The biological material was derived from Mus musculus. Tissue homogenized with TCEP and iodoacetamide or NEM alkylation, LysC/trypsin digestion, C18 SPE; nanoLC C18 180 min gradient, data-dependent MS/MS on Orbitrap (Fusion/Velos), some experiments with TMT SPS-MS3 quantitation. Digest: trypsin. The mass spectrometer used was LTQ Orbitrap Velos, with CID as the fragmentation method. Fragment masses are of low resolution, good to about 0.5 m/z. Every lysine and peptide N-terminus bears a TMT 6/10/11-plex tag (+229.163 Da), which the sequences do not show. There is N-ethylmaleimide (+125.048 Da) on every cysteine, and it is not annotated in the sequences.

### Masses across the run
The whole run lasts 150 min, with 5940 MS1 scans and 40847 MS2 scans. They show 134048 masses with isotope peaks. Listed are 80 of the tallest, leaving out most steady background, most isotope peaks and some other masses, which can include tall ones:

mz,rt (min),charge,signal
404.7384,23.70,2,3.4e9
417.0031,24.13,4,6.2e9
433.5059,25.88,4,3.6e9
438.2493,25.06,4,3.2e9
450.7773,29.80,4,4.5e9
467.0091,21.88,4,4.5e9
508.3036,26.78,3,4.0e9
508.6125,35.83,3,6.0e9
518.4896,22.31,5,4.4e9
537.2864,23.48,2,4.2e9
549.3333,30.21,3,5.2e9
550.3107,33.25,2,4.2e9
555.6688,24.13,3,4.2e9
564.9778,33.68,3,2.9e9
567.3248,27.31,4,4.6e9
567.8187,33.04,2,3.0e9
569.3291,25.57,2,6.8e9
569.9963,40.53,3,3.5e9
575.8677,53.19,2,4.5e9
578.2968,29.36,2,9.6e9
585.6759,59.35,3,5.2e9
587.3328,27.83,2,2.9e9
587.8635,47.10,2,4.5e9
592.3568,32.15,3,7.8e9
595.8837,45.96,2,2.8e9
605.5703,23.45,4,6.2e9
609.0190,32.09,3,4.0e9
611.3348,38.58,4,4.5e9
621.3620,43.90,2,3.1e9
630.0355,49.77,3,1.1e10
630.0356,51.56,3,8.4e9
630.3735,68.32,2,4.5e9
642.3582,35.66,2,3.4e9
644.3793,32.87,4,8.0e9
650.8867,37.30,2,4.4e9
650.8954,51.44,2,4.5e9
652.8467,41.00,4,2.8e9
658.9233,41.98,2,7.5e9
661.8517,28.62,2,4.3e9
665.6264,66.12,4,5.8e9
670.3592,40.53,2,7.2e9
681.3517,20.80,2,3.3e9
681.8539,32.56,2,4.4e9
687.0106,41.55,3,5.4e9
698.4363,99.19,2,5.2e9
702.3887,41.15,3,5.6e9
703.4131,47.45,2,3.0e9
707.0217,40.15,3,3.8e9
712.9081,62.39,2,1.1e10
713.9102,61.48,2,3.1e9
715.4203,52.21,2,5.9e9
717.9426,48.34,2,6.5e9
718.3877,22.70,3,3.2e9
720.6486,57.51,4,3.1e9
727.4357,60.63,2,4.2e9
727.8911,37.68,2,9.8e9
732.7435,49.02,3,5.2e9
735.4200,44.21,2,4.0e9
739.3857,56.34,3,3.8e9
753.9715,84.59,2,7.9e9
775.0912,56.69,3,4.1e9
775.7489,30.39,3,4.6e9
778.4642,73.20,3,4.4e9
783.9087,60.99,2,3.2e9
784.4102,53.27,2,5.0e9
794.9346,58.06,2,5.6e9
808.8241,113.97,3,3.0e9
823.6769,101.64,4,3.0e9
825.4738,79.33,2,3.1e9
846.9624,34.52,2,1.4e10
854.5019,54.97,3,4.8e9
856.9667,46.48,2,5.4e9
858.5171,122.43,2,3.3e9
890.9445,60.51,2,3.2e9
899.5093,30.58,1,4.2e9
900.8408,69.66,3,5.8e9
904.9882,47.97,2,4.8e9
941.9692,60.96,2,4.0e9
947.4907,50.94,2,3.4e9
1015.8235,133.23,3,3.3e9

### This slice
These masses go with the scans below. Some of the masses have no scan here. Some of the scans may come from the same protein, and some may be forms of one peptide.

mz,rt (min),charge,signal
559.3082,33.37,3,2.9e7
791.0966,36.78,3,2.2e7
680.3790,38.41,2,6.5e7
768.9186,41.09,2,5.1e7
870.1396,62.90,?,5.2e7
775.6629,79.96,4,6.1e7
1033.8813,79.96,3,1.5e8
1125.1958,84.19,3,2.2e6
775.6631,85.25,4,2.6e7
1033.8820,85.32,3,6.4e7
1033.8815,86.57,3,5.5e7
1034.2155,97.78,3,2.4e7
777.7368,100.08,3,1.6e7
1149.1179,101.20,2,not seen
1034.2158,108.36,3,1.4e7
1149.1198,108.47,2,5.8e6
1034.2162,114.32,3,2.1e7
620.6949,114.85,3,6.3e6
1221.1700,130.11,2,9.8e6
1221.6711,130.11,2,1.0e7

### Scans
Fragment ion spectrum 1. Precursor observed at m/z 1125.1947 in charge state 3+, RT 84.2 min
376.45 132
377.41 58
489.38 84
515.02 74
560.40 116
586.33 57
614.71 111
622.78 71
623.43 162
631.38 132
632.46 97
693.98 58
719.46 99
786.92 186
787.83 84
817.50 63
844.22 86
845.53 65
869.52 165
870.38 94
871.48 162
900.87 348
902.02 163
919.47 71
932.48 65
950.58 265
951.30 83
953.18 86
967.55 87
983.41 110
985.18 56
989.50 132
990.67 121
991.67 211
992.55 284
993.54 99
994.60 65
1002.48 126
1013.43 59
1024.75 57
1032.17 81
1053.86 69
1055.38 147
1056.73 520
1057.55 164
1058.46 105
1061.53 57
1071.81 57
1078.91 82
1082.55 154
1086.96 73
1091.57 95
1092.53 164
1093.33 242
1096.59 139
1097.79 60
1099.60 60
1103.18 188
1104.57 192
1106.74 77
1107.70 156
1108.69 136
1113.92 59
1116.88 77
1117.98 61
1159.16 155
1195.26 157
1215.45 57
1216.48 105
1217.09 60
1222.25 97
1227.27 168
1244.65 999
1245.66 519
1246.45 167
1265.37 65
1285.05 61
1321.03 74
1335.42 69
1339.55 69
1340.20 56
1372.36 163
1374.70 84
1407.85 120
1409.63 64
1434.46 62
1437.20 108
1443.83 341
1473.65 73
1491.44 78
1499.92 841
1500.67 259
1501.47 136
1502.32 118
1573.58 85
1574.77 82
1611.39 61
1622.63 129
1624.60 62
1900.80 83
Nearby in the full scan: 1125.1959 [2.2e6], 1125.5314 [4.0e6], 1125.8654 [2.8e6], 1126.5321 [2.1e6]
Peptide matches: {"MTEQPM[Oxidation]M[Oxidation]CAYCVTEPSAGSDVAAIK": "50%", "M[Oxidation]TEQPM[Oxidation]MCAYCVTEPSAGSDVAAIK": "20%", "M[Oxidation]TEQPMM[Oxidation]CAYCVTEPSAGSDVAAIK": "20%"}
Positional isomers that this scan does not fully resolve.
Ions assigned for the first candidate:
- 376.45: y1
- 489.38: y2
- 560.40: y3
- 622.78: y11++
- 631.38: y4
- 719.46: b4
- 845.53: y6
- 932.48: y7
- 950.58: b12++
- 983.41: y16++
- 989.50: y8
- 1056.73: b14-H2O++
- 1082.55: a7
- 1092.53: b7-H2O
- 1113.92: b15++
- 1244.65: y11
- 1245.66: y11 iso1
- 1265.37: b19++
- 1372.36: b21++
- 1407.85: b22++
- 1409.63: b9
- 1499.92: b24++

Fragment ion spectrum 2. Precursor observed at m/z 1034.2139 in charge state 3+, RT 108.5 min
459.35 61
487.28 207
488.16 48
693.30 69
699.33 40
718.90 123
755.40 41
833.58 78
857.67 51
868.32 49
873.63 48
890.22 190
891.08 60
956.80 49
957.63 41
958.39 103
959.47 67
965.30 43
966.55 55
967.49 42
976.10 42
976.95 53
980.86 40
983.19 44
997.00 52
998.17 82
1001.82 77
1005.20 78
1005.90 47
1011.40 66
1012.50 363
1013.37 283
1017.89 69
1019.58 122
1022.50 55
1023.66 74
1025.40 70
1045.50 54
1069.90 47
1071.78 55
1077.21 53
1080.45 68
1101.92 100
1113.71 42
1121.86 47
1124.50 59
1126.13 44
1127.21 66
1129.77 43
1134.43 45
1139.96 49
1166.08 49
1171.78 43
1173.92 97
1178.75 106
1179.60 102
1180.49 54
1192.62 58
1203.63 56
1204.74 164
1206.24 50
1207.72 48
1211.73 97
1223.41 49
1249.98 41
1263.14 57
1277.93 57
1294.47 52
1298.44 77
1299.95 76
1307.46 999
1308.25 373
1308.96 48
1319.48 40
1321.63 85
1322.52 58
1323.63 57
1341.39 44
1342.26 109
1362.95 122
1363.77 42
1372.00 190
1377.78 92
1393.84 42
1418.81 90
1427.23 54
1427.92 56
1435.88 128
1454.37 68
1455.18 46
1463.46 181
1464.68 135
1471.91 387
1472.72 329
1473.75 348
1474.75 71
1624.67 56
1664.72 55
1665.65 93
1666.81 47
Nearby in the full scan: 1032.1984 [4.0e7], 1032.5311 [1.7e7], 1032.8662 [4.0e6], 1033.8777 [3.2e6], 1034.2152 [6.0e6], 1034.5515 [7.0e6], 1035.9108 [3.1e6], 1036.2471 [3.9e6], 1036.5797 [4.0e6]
Peptide matches: {"QEPGLGFSFELTEQQKEFQATAR via the M+1 peak": "40%", "QEPGLGFSFELTEQQ[Deamidated]KEFQATAR": "35%", "QEPGLGFSFELTEQ[Deamidated]QKEFQATAR": "10%", "another sequence or form": "15%"}
Ions assigned for the first candidate:
- 487.28: b2
- 488.16: b2 iso1
- 693.30: y6
- 890.22: y13++
- 958.39: b7
- 959.47: b7 iso1
- 1045.50: b8
- 1173.92: y18++
- 1192.62: b9
- 1307.46: y9 or y21++
- 1321.63: b10
- 1322.52: b10 iso1
- 1362.95: y22-H2O++ or y22-NH3++
- 1372.00: y22++
- 1418.81: b21-H2O++ or y10-NH3
- 1435.88: y10
- 1463.46: b22++
- 1664.72: b13
- 1665.65: y12
- 1666.81: y12 iso1

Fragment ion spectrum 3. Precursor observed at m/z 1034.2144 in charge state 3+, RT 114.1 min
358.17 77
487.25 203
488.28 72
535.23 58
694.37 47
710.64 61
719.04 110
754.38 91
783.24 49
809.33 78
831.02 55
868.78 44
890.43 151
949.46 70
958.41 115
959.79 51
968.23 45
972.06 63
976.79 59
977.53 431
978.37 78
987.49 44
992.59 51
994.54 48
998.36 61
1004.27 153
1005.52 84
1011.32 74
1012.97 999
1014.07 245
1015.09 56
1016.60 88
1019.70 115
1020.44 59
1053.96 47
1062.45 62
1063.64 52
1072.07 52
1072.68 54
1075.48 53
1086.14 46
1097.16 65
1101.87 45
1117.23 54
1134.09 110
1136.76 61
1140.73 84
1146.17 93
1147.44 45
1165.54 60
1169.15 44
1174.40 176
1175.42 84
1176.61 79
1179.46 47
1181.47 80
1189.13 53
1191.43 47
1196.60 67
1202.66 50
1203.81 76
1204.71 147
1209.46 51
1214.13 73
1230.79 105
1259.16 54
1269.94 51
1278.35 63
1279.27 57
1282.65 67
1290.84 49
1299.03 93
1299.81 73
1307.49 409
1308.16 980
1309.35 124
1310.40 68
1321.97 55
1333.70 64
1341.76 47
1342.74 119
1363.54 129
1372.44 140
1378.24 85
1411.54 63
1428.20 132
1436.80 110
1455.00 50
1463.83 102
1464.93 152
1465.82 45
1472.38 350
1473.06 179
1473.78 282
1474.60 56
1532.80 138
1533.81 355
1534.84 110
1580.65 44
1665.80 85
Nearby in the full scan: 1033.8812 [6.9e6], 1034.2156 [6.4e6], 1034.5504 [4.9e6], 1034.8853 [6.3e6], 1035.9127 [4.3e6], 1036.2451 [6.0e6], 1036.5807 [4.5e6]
Peptide matches: {"QEPGLGFSFELTEQQ[Deamidated]KEFQATAR": "45%", "QEPGLGFSFELTEQ[Deamidated]QKEFQATAR": "35%", "QEPGLGFSFELTEQQKEFQ[Deamidated]ATAR": "15%"}
Positional isomers that this scan does not fully resolve.
Ions assigned for the first candidate:
- 358.17: b1
- 487.25: b2
- 488.28: b2 iso1
- 719.04: y10++
- 754.38: b5
- 890.43: y13++
- 958.41: b7
- 1019.70: y15-H2O++
- 1072.07: y16++
- 1174.40: y18++
- 1204.71: b17++
- 1230.79: y19++
- 1259.16: y20++
- 1278.35: b18++
- 1308.16: y21++
- 1372.44: y22++
- 1428.20: b21++
- 1436.80: y10
- 1463.83: b22++

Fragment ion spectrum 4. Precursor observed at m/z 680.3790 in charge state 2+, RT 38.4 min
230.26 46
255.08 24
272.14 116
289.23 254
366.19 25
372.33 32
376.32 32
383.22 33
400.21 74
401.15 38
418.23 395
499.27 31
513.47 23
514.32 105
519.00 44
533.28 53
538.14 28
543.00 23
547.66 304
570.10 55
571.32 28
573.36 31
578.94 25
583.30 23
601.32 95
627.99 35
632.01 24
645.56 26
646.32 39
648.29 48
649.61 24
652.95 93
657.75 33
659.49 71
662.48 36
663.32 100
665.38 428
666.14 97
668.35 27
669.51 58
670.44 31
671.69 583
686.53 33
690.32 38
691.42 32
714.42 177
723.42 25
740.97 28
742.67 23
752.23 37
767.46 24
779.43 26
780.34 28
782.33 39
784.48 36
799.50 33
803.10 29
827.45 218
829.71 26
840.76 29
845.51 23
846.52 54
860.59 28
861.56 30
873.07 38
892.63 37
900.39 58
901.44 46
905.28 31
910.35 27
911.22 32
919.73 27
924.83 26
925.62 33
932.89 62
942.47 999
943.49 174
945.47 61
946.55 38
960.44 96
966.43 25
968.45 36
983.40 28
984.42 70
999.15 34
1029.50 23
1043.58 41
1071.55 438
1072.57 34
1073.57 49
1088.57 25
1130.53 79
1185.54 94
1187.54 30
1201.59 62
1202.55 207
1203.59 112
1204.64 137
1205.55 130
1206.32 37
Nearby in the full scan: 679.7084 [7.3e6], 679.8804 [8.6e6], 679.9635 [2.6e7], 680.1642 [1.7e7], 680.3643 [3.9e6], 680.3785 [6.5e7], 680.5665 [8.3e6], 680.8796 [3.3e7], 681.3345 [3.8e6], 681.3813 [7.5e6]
Peptide matches: {"GLNSLLDENR": "99%"}
Ions assigned:
- 272.14: y2-NH3
- 289.23: y2
- 372.33: a2
- 418.23: y3
- 514.32: b3
- 533.28: y4
- 573.36: a4
- 583.30: b4-H2O
- 601.32: b4
- 646.32: y5
- 671.69: p-H2O++
- 714.42: b5
- 799.50: a6
- 827.45: b6
- 942.47: b7
- 943.49: b7 iso1
- 960.44: y8
- 1043.58: a8
- 1071.55: b8
- 1072.57: b8 iso1
- 1073.57: y9
- 1185.54: b9

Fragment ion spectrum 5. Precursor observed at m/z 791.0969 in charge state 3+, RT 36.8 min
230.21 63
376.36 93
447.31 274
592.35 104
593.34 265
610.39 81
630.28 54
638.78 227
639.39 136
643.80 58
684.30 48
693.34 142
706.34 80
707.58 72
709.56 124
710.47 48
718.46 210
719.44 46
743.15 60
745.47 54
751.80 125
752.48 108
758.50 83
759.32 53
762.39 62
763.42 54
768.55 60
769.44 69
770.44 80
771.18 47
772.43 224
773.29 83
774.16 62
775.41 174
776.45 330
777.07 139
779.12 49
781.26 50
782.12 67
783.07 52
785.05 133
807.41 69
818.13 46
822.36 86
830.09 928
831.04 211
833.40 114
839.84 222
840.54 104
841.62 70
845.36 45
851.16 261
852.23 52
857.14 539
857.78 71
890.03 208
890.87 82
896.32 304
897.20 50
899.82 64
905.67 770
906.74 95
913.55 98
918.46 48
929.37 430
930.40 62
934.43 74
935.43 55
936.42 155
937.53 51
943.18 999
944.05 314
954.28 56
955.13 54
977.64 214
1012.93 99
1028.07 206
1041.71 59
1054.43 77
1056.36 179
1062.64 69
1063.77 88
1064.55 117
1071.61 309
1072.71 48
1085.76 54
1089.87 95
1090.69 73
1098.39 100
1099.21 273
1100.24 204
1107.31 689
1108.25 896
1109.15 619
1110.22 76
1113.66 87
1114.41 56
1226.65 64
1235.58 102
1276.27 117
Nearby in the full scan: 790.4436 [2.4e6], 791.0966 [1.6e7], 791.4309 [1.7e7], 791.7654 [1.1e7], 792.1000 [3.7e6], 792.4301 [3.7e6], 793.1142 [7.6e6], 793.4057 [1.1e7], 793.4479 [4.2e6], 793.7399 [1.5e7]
Peptide matches: {"SFELTEQQKEFQATAR": "99%"}
Ions assigned:
- 593.34: b3
- 693.34: y6
- 706.34: b4
- 718.46: y10++
- 775.41: b9++
- 807.41: b5
- 822.36: y7
- 833.40: y12++
- 839.84: b10++
- 890.03: y13++
- 913.55: b11++
- 918.46: b6-H2O
- 936.42: b6
- 937.53: b6 iso1
- 977.64: b12++
- 1012.93: b13++
- 1028.07: y15++
- 1063.77: b14++
- 1064.55: b7
- 1099.21: b15++

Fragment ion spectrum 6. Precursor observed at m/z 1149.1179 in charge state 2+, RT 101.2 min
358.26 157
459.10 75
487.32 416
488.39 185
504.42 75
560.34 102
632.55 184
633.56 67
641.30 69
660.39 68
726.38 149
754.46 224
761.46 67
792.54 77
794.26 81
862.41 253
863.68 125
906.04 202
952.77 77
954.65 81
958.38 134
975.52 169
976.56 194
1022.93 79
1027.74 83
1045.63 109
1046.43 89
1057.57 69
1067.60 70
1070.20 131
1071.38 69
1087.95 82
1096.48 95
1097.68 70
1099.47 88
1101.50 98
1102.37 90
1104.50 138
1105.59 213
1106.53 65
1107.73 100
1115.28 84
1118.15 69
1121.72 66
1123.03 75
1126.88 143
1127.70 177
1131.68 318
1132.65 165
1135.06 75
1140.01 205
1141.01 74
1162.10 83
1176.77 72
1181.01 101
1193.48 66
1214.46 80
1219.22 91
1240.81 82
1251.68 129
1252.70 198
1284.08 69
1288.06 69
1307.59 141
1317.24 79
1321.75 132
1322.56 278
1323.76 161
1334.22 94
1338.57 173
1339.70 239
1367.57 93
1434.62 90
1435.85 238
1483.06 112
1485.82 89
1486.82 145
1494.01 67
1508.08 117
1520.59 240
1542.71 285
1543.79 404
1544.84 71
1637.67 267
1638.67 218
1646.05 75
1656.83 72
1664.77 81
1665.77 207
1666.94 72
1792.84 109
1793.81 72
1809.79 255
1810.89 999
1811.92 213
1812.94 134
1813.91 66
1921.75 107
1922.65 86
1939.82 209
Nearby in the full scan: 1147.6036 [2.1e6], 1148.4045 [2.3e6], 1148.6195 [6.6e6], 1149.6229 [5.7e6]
Peptide matches: {"QEPGLGFSFELTEQQK via the M+1 peak": "25%", "QEPGLGFSFELTEQ[Deamidated]QK": "10%", "another sequence or form": "65%"}
Either deamidation, or the instrument picked a heavier isotope.
Ions assigned for the first candidate:
- 358.26: b1 or y1-H2O
- 459.10: a2
- 487.32: b2
- 488.39: b2 iso1
- 504.42: y2
- 632.55: y3
- 633.56: y3 iso1
- 641.30: b4
- 726.38: a5
- 754.46: b5
- 761.46: y4
- 794.26: b6-NH3
- 862.41: y5
- 958.38: b7
- 975.52: y6
- 1045.63: b8
- 1104.50: y7
- 1251.68: y8
- 1321.75: b10 or y9-NH3
- 1338.57: y9
- 1434.62: b11
- 1485.82: y10
- 1542.71: y11
- 1664.77: b13
- 1792.84: b14
- 1793.81: b14 iso1
- 1809.79: y14

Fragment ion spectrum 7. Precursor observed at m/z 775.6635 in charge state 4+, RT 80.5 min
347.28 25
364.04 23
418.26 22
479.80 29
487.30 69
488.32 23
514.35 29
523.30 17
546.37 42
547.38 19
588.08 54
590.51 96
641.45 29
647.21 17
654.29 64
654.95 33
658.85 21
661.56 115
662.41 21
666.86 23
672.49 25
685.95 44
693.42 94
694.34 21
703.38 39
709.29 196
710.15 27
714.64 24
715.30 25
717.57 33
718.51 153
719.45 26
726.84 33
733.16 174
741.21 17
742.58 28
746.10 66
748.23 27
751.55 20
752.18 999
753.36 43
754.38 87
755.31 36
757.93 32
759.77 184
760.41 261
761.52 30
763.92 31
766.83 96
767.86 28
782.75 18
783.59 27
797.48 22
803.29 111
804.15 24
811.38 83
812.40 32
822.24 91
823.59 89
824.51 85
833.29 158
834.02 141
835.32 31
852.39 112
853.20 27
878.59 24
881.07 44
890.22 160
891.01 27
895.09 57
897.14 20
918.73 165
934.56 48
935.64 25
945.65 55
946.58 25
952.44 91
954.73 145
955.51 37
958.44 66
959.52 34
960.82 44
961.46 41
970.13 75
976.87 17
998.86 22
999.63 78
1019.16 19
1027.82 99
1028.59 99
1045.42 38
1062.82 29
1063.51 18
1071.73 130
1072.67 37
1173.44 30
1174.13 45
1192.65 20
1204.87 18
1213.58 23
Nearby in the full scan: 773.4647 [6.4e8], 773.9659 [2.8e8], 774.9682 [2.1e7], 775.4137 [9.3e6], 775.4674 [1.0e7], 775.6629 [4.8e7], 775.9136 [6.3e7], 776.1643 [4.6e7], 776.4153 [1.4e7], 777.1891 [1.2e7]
Compared with scan 5, this peptide measures about 728.36 Da heavier. The peaks in common include scan 5's y6, y7, y13++ and y15++.
Peptide matches: {"QEPGLGFSFELTEQQKEFQATAR": "99%"}
Ions assigned:
- 418.26: y4
- 487.30: b2
- 488.32: b2 iso1
- 546.37: y5
- 547.38: y5 iso1
- 590.51: y8++
- 641.45: b4
- 661.56: b10++
- 693.42: y6
- 694.34: y6 iso1
- 754.38: b5
- 755.31: b5 iso1
- 811.38: b6
- 812.40: b6 iso1
- 822.24: y7
- 833.29: y12++ or b13++
- 890.22: y13++
- 954.73: y14++
- 958.44: b7
- 959.52: b7 iso1
- 1027.82: y15++
- 1045.42: b8
- 1071.73: y16++

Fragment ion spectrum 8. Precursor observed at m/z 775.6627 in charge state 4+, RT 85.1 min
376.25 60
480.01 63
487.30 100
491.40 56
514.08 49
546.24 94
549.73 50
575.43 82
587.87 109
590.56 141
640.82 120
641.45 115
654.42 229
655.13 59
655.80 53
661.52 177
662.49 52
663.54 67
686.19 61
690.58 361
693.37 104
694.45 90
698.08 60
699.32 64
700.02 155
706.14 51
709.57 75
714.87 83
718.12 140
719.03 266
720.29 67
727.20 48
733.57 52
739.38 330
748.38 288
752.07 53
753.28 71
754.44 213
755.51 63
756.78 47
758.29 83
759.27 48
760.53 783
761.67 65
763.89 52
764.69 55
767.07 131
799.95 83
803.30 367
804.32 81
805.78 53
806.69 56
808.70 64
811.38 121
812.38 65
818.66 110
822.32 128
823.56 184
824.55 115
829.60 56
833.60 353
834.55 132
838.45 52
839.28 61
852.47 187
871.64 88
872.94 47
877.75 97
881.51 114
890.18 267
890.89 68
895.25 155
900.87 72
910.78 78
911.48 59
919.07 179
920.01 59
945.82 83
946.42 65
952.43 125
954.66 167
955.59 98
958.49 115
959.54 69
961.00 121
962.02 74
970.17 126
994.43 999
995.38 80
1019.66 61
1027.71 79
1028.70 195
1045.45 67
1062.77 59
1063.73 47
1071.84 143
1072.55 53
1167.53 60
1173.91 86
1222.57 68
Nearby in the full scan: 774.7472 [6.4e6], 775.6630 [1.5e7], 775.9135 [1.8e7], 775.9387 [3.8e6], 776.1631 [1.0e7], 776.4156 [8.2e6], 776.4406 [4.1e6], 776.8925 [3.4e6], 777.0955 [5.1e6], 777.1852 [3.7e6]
Same precursor as scan 7, but 5 min later. Recurring here: scan 7's b8, y5, y6, y7, y8++, y13++, y14++ and y16++.
Peptide matches: {"QEPGLGFSFELTEQQKEFQATAR": "99%"}
Ions assigned:
- 487.30: b2
- 546.24: y5
- 590.56: y8++
- 641.45: b4
- 654.42: y9++
- 693.37: y6
- 714.87: y16+++
- 718.12: b11++
- 754.44: b5
- 755.51: b5 iso1
- 811.38: b6
- 812.38: b6 iso1
- 822.32: y7
- 833.60: y12++
- 890.18: y13++
- 954.66: y14++
- 958.49: b7
- 959.54: b7 iso1
- 961.00: b15++
- 1045.45: b8
- 1071.84: y16++
- 1173.91: y18++

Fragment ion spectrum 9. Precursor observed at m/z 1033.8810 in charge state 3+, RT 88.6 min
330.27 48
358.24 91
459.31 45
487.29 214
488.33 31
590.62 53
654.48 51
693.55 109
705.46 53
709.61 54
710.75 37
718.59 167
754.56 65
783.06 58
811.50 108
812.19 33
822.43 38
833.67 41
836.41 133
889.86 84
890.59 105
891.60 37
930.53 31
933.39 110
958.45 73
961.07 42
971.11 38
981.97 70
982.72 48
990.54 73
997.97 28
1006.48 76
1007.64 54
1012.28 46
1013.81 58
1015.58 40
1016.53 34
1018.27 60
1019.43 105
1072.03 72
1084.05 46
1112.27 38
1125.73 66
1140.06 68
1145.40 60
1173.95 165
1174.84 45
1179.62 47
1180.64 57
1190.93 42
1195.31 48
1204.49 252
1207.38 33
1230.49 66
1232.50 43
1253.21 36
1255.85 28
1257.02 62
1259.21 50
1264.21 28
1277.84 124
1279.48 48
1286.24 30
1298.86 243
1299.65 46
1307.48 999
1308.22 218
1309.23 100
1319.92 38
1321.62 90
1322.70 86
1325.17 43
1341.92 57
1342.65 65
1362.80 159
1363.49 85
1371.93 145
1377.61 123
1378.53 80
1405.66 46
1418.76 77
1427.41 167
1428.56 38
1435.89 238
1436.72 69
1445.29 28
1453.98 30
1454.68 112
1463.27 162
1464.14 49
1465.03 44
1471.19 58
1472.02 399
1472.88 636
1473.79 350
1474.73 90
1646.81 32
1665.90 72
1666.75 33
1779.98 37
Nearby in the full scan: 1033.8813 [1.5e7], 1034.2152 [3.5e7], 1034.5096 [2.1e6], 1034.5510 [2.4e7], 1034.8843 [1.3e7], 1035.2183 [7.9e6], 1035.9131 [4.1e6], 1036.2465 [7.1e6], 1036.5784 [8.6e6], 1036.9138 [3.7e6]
Same neutral mass as scan 8, at another charge, but 3 min later. The peaks in common include that scan's b5, b6, b7, b15++, y6, y7, y13++ and y18++.
Peptide matches: {"QEPGLGFSFELTEQQKEFQATAR": "99%"}
Ions assigned:
- 358.24: b1
- 459.31: a2
- 487.29: b2
- 488.33: b2 iso1
- 693.55: y6
- 754.56: b5
- 811.50: b6
- 822.43: y7
- 889.86: y13++
- 958.45: b7
- 961.07: b15++
- 1019.43: y15-H2O++ or y15-NH3++
- 1145.40: y17++
- 1173.95: y18++
- 1179.62: y8
- 1204.49: b17++
- 1230.49: y19++
- 1277.84: b18++
- 1307.48: y21++
- 1321.62: b10
- 1322.70: b10 iso1
- 1341.92: b19++
- 1362.80: y22-H2O++
- 1371.93: y22++
- 1377.61: b20++
- 1435.89: y10
- 1436.72: y10 iso1
- 1454.68: b22-H2O++ or b22-NH3++
- 1463.27: b22++
- 1665.90: y12
- 1666.75: y12 iso1

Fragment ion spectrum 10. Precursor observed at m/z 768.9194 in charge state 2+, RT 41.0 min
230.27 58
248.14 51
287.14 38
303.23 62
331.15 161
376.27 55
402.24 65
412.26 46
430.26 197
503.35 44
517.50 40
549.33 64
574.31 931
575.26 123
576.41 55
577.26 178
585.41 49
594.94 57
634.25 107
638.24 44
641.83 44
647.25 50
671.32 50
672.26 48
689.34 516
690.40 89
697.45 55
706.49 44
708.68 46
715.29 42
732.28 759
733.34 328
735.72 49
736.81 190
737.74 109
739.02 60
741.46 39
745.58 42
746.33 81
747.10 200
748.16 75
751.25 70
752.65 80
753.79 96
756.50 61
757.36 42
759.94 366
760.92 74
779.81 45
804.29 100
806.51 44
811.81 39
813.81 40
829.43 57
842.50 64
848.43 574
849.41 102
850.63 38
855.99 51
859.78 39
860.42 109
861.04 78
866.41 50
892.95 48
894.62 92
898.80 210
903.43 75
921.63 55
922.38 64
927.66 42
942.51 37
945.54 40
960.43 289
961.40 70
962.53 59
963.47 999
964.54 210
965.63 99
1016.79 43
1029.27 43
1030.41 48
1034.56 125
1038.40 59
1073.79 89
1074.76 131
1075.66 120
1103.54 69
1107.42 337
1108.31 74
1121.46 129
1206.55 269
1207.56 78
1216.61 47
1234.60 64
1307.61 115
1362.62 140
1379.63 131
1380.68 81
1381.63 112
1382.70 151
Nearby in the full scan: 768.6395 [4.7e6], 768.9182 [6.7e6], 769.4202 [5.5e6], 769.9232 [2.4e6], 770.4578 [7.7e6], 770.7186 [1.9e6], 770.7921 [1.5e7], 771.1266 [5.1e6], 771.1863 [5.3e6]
Peptide matches: {"TVFGVDDASLQR": "99%"}
Ions assigned:
- 331.15: b1
- 402.24: a2
- 412.26: b2-H2O
- 430.26: b2
- 503.35: y4
- 549.33: a3
- 574.31: y5
- 575.26: y5 iso1
- 577.26: b3
- 634.25: b4
- 671.32: y6-H2O
- 689.34: y6
- 690.40: y6 iso1
- 715.29: b5-H2O
- 759.94: p-H2O++
- 804.29: y7
- 848.43: b6
- 849.41: b6 iso1
- 903.43: y8
- 942.51: y9-H2O
- 960.43: y9
- 961.40: y9 iso1
- 963.47: b7
- 964.54: b7 iso1
- 1034.56: b8
- 1103.54: b9-H2O
- 1107.42: y10
- 1108.31: y10 iso1
- 1121.46: b9
- 1206.55: y11
- 1207.56: y11 iso1
- 1216.61: b10-H2O
- 1234.60: b10
- 1362.62: b11

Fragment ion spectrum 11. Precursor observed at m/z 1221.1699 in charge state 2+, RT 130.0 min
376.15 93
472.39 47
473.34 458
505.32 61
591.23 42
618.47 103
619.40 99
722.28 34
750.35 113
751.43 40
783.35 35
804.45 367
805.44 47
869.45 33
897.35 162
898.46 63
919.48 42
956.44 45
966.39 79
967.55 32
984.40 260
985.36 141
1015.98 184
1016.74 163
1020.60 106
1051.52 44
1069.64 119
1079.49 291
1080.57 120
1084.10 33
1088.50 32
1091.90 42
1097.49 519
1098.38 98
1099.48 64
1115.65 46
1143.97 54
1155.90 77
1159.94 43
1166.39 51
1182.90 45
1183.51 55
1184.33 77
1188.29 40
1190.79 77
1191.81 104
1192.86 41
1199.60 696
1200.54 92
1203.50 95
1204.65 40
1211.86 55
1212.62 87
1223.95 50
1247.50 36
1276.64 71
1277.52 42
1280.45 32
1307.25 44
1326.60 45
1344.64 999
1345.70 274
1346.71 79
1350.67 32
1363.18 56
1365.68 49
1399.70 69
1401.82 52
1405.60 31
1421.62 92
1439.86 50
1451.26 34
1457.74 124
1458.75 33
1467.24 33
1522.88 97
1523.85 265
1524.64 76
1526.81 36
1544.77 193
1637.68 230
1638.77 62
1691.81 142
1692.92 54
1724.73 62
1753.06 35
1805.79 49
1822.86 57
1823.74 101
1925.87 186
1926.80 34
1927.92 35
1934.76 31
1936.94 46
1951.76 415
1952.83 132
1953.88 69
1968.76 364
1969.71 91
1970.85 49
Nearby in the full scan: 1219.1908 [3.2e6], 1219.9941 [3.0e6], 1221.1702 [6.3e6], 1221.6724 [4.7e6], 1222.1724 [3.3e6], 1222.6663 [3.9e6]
Peptide matches: {"QNFMFSLPNITDSVIEK": "99%"}
Ions assigned:
- 376.15: y1
- 505.32: y2
- 591.23: a3
- 618.47: y3
- 722.28: a4
- 750.35: b4
- 751.43: b4 iso1
- 804.45: y5
- 805.44: y5 iso1
- 869.45: a5
- 897.35: b5
- 898.46: b5 iso1
- 919.48: y6
- 956.44: a6
- 966.39: b6-H2O
- 967.55: b6-H2O iso1
- 984.40: b6
- 985.36: b6 iso1
- 1020.60: y7
- 1079.49: b7-H2O
- 1080.57: b7-H2O iso1
- 1097.49: b7
- 1098.38: b7 iso1
- 1115.65: y8-H2O
- 1326.60: y10-H2O
- 1344.64: y10
- 1345.70: y10 iso1
- 1421.62: b10
- 1457.74: y11
- 1458.75: y11 iso1
- 1522.88: b11
- 1526.81: y12-H2O
- 1544.77: y12
- 1637.68: b12
- 1638.77: b12 iso1
- 1691.81: y13
- 1692.92: y13 iso1
- 1724.73: b13
- 1822.86: y14
- 1823.74: b14
- 1936.94: b15

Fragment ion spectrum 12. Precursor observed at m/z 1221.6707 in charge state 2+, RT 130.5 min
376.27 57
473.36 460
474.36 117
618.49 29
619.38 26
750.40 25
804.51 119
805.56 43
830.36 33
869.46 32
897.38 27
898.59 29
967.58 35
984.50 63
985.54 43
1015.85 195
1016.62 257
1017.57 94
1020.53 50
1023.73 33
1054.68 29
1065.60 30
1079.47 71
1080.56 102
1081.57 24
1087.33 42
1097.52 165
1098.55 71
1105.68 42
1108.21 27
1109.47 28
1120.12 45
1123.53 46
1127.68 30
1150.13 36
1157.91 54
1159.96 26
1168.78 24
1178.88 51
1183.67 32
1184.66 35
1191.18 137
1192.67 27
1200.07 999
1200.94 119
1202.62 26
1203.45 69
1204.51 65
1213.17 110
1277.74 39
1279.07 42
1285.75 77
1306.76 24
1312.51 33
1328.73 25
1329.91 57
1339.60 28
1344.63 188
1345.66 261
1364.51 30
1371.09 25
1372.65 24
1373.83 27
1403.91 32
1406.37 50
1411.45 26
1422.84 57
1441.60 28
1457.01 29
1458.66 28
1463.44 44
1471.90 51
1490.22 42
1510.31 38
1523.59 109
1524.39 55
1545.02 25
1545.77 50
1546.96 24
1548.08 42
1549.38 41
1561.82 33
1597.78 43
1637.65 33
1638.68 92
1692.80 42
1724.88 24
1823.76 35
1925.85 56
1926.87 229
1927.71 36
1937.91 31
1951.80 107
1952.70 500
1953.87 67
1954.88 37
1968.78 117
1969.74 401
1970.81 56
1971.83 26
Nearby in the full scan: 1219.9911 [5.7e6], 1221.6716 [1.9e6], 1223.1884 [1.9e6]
Against scan 11, the neutral mass is about 1.00 Da heavier. Shared peaks include scan 11's b4, b5, b6, b7, y1, y3, y5 and y7.
Peptide matches: {"QNFMFSLPN[Deamidated]ITDSVIEK": "60%", "QNFMFSLPNITDSVIEK via the M+1 peak": "30%"}
Either deamidation, or the instrument picked a heavier isotope.
Ions assigned for the first candidate:
- 376.27: y1
- 618.49: y3
- 750.40: b4
- 804.51: y5
- 805.56: y5 iso1
- 869.46: a5
- 897.38: b5
- 984.50: b6
- 985.54: b6 iso1
- 1020.53: y7
- 1079.47: b7-H2O
- 1080.56: b7-NH3
- 1081.57: b7-NH3 iso1
- 1097.52: b7
- 1098.55: b7 iso1
- 1328.73: y10-NH3
- 1345.66: y10
- 1422.84: b10
- 1458.66: y11
- 1523.59: b11
- 1545.77: y12
- 1546.96: y12 iso1
- 1638.68: b12
- 1692.80: y13
- 1823.76: y14
- 1937.91: b15

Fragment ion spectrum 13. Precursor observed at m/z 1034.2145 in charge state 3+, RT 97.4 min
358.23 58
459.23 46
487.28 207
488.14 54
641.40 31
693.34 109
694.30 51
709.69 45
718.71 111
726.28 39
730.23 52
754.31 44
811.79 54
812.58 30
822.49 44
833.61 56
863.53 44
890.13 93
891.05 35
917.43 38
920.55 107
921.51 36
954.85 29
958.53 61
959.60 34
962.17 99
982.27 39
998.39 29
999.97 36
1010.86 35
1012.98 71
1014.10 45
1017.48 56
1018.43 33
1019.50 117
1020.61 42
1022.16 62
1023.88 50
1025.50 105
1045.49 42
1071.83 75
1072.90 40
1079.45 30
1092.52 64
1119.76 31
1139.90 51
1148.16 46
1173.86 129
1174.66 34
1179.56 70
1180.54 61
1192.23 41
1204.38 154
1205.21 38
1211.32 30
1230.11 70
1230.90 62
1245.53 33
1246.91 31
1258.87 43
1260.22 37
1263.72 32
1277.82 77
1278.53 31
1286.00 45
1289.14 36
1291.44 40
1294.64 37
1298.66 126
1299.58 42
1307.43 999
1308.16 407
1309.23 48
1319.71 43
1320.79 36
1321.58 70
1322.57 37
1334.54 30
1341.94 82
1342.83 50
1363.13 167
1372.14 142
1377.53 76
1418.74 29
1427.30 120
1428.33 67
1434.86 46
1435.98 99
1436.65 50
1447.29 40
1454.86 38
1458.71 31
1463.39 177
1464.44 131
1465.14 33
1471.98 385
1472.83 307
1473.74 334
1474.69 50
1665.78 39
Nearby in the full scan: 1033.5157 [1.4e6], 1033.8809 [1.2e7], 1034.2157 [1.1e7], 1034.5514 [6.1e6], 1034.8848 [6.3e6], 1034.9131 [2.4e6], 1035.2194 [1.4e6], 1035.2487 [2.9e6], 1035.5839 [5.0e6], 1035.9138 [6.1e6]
Peptide matches: {"QEPGLGFSFELTEQQKEFQATAR via the M+1 peak": "90%"}
Ions assigned:
- 358.23: b1
- 459.23: a2
- 487.28: b2
- 488.14: b2 iso1
- 641.40: b4
- 693.34: y6
- 694.30: y6 iso1
- 718.71: y10++
- 754.31: b5
- 822.49: y7
- 890.13: y13++
- 958.53: b7
- 959.60: b7 iso1
- 1019.50: y15-NH3++ or y15-H2O++
- 1045.49: b8
- 1173.86: y18++
- 1179.56: y8
- 1180.54: y8 iso1
- 1204.38: b17++
- 1230.11: y19++
- 1258.87: y20++
- 1277.82: b18++
- 1298.66: y21-NH3++ or y21-H2O++
- 1307.43: y21++
- 1308.16: y9
- 1309.23: y9 iso1
- 1321.58: b10
- 1322.57: b10 iso1
- 1341.94: b19++
- 1363.13: y22-H2O++ or y22-NH3++
- 1372.14: y22++
- 1434.86: b11
- 1435.98: y10
- 1463.39: b22++
- 1665.78: y12

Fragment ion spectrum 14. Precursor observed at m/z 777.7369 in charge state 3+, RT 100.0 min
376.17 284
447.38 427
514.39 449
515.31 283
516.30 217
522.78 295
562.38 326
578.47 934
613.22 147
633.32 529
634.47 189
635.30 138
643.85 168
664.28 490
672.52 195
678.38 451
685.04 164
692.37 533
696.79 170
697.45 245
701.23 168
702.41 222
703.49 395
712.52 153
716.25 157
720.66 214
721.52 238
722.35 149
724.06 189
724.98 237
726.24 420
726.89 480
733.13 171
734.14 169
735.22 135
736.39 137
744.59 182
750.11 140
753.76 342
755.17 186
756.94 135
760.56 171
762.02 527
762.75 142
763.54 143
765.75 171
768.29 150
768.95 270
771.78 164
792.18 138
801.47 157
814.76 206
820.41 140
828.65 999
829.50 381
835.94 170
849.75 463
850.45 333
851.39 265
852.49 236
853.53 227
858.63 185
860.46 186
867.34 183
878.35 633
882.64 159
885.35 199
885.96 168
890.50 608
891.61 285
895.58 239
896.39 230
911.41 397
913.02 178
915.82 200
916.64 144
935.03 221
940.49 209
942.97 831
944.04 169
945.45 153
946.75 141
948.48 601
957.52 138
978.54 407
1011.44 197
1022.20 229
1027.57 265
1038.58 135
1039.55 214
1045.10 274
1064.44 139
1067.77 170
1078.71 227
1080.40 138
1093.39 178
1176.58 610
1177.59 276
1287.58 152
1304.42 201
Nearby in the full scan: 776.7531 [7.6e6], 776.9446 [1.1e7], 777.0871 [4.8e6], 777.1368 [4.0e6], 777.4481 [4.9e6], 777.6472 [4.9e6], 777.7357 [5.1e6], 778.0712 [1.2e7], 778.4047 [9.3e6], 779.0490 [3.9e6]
Peptide matches: {"SFAELLHQCWEADAK": "99%"}
Ions assigned:
- 376.17: y1
- 447.38: y2
- 514.39: b7++
- 562.38: y3
- 578.47: b8++
- 633.32: y4
- 634.47: y4 iso1
- 664.28: b4
- 692.37: b9++
- 721.52: y9++
- 849.75: b11++
- 885.35: b12++
- 890.50: b6
- 891.61: b6 iso1
- 942.97: b13++
- 948.48: y6
- 978.54: b14++
- 1027.57: b7
- 1176.58: y7
- 1177.59: y7 iso1

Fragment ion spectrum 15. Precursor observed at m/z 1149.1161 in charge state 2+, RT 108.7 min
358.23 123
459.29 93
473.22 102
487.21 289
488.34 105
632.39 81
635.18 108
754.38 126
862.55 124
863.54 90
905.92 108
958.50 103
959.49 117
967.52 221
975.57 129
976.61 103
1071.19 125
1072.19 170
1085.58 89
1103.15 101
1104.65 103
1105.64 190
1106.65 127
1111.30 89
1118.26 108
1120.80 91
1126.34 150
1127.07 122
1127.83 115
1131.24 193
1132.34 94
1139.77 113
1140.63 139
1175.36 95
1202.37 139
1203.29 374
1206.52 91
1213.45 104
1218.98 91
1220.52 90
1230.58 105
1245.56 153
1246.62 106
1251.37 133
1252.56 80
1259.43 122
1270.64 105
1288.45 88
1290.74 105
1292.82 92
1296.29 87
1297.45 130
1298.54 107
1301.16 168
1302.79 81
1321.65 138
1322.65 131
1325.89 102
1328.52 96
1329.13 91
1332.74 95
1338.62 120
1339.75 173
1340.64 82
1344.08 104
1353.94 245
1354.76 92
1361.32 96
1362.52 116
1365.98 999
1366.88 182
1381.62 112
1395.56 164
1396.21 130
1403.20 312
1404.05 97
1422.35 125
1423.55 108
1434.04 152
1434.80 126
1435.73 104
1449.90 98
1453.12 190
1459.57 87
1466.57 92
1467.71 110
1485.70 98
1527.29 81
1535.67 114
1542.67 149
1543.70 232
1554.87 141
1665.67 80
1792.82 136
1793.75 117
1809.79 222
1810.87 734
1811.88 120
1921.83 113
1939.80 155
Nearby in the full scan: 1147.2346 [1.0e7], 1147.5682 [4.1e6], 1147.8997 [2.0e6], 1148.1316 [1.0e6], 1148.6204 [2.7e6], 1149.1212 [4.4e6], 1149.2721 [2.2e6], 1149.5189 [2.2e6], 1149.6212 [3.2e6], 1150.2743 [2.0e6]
Peptide matches: {"QEPGLGFSFELTEQ[Deamidated]QK": "25%", "QEPGLGFSFELTEQQ[Deamidated]K": "15%", "QEPGLGFSFELTEQQK via the M+1 peak": "15%", "another sequence or form": "45%"}
Ions assigned for the first candidate:
- 358.23: b1 or y1-H2O
- 459.29: a2
- 487.21: b2
- 488.34: b2 iso1
- 754.38: b5
- 905.92: y14++
- 958.50: b7
- 959.49: y6-NH3
- 1105.64: y7
- 1106.65: y7 iso1
- 1321.65: b10
- 1322.65: b10 iso1
- 1339.75: y9
- 1340.64: y9 iso1
- 1535.67: b12
- 1543.70: y11
- 1792.82: y14-H2O
- 1810.87: y14
- 1811.88: y14 iso1
- 1921.83: b15
- 1939.80: y15

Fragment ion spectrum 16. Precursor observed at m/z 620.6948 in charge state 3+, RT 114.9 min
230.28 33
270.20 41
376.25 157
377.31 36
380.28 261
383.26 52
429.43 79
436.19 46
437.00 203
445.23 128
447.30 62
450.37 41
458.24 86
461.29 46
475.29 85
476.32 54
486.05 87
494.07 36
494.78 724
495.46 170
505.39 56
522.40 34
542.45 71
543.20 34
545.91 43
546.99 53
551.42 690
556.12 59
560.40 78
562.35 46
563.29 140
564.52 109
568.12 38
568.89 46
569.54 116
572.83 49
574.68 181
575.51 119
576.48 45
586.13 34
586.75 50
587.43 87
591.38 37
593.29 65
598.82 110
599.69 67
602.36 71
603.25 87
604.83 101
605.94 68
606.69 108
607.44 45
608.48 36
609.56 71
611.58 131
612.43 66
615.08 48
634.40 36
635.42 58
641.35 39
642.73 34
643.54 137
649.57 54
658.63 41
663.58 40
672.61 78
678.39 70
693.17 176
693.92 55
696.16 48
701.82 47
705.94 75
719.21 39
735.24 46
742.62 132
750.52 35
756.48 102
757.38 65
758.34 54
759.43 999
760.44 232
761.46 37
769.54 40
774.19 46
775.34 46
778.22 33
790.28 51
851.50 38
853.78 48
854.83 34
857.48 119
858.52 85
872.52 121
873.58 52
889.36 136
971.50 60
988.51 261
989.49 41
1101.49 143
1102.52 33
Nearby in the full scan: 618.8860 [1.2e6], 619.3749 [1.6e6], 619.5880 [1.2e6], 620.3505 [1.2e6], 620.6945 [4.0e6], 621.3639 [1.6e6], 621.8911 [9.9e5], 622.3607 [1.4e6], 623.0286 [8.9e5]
Peptide matches: {"QLADTMVLPVIQFR": "99%"}
Ions assigned:
- 437.00: y7++
- 445.23: b6++
- 494.78: b7++
- 551.42: b8++
- 563.29: y4
- 602.36: y10++
- 759.43: y6
- 760.44: y6 iso1
- 872.52: y7
- 873.58: y7 iso1
- 889.36: b6
- 988.51: b7
- 989.49: b7 iso1
- 1101.49: b8

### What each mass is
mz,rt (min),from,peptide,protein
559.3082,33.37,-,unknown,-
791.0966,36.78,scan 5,SFELTEQQKEFQATAR,Acadm
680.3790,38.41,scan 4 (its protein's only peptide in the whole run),GLNSLLDENR,Cul4b (rests on one peptide)
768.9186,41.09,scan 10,TVFGVDDASLQR,Iigp1c
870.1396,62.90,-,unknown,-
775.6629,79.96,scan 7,QEPGLGFSFELTEQQKEFQATAR,Acadm
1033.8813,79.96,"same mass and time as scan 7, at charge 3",QEPGLGFSFELTEQQKEFQATAR,Acadm
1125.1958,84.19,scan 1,MTEQPM[Oxidation]M[Oxidation]CAYCVTEPSAGSDVAAIK (site uncertain),Acadm
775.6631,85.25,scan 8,QEPGLGFSFELTEQQKEFQATAR,Acadm
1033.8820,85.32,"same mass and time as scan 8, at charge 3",QEPGLGFSFELTEQQKEFQATAR,Acadm
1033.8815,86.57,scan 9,QEPGLGFSFELTEQQKEFQATAR,Acadm
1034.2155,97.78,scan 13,QEPGLGFSFELTEQQKEFQATAR via the M+1 peak,Acadm
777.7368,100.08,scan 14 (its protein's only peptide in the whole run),SFAELLHQCWEADAK,Map3k20 (rests on one peptide)
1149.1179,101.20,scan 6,QEPGLGFSFELTEQQK via the M+1 peak (only a guess),"Acadm, if the peptide is right"
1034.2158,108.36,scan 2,QEPGLGFSFELTEQQKEFQATAR via the M+1 peak (modification uncertain),Acadm
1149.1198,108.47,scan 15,QEPGLGFSFELTEQ[Deamidated]QK (only a guess),"Acadm, if the peptide is right"
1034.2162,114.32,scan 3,QEPGLGFSFELTEQQ[Deamidated]KEFQATAR (site uncertain),Acadm
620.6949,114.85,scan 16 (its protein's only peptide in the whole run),QLADTMVLPVIQFR,Appl2 (rests on one peptide)
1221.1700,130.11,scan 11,QNFMFSLPNITDSVIEK,Iigp1c
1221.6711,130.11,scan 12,QNFMFSLPN[Deamidated]ITDSVIEK (uncertain),Iigp1c

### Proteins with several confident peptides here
- Scans 1, 2, 3, 5, 7, 8, 9 and 13: 3 peptides of Medium-chain specific acyl-CoA dehydrogenase, mitochondrial (Acadm, P45952). These scans cover residues 31-53 and 149-173 of its 421 residues. Scans 6 and 15 may belong here too.
- Scans 10, 11 and 12: 2 peptides of Interferon inducible GTPase 1C (Iigp1c, Q3UED7). These scans cover residues 256-272 and 311-322 of its 406 residues.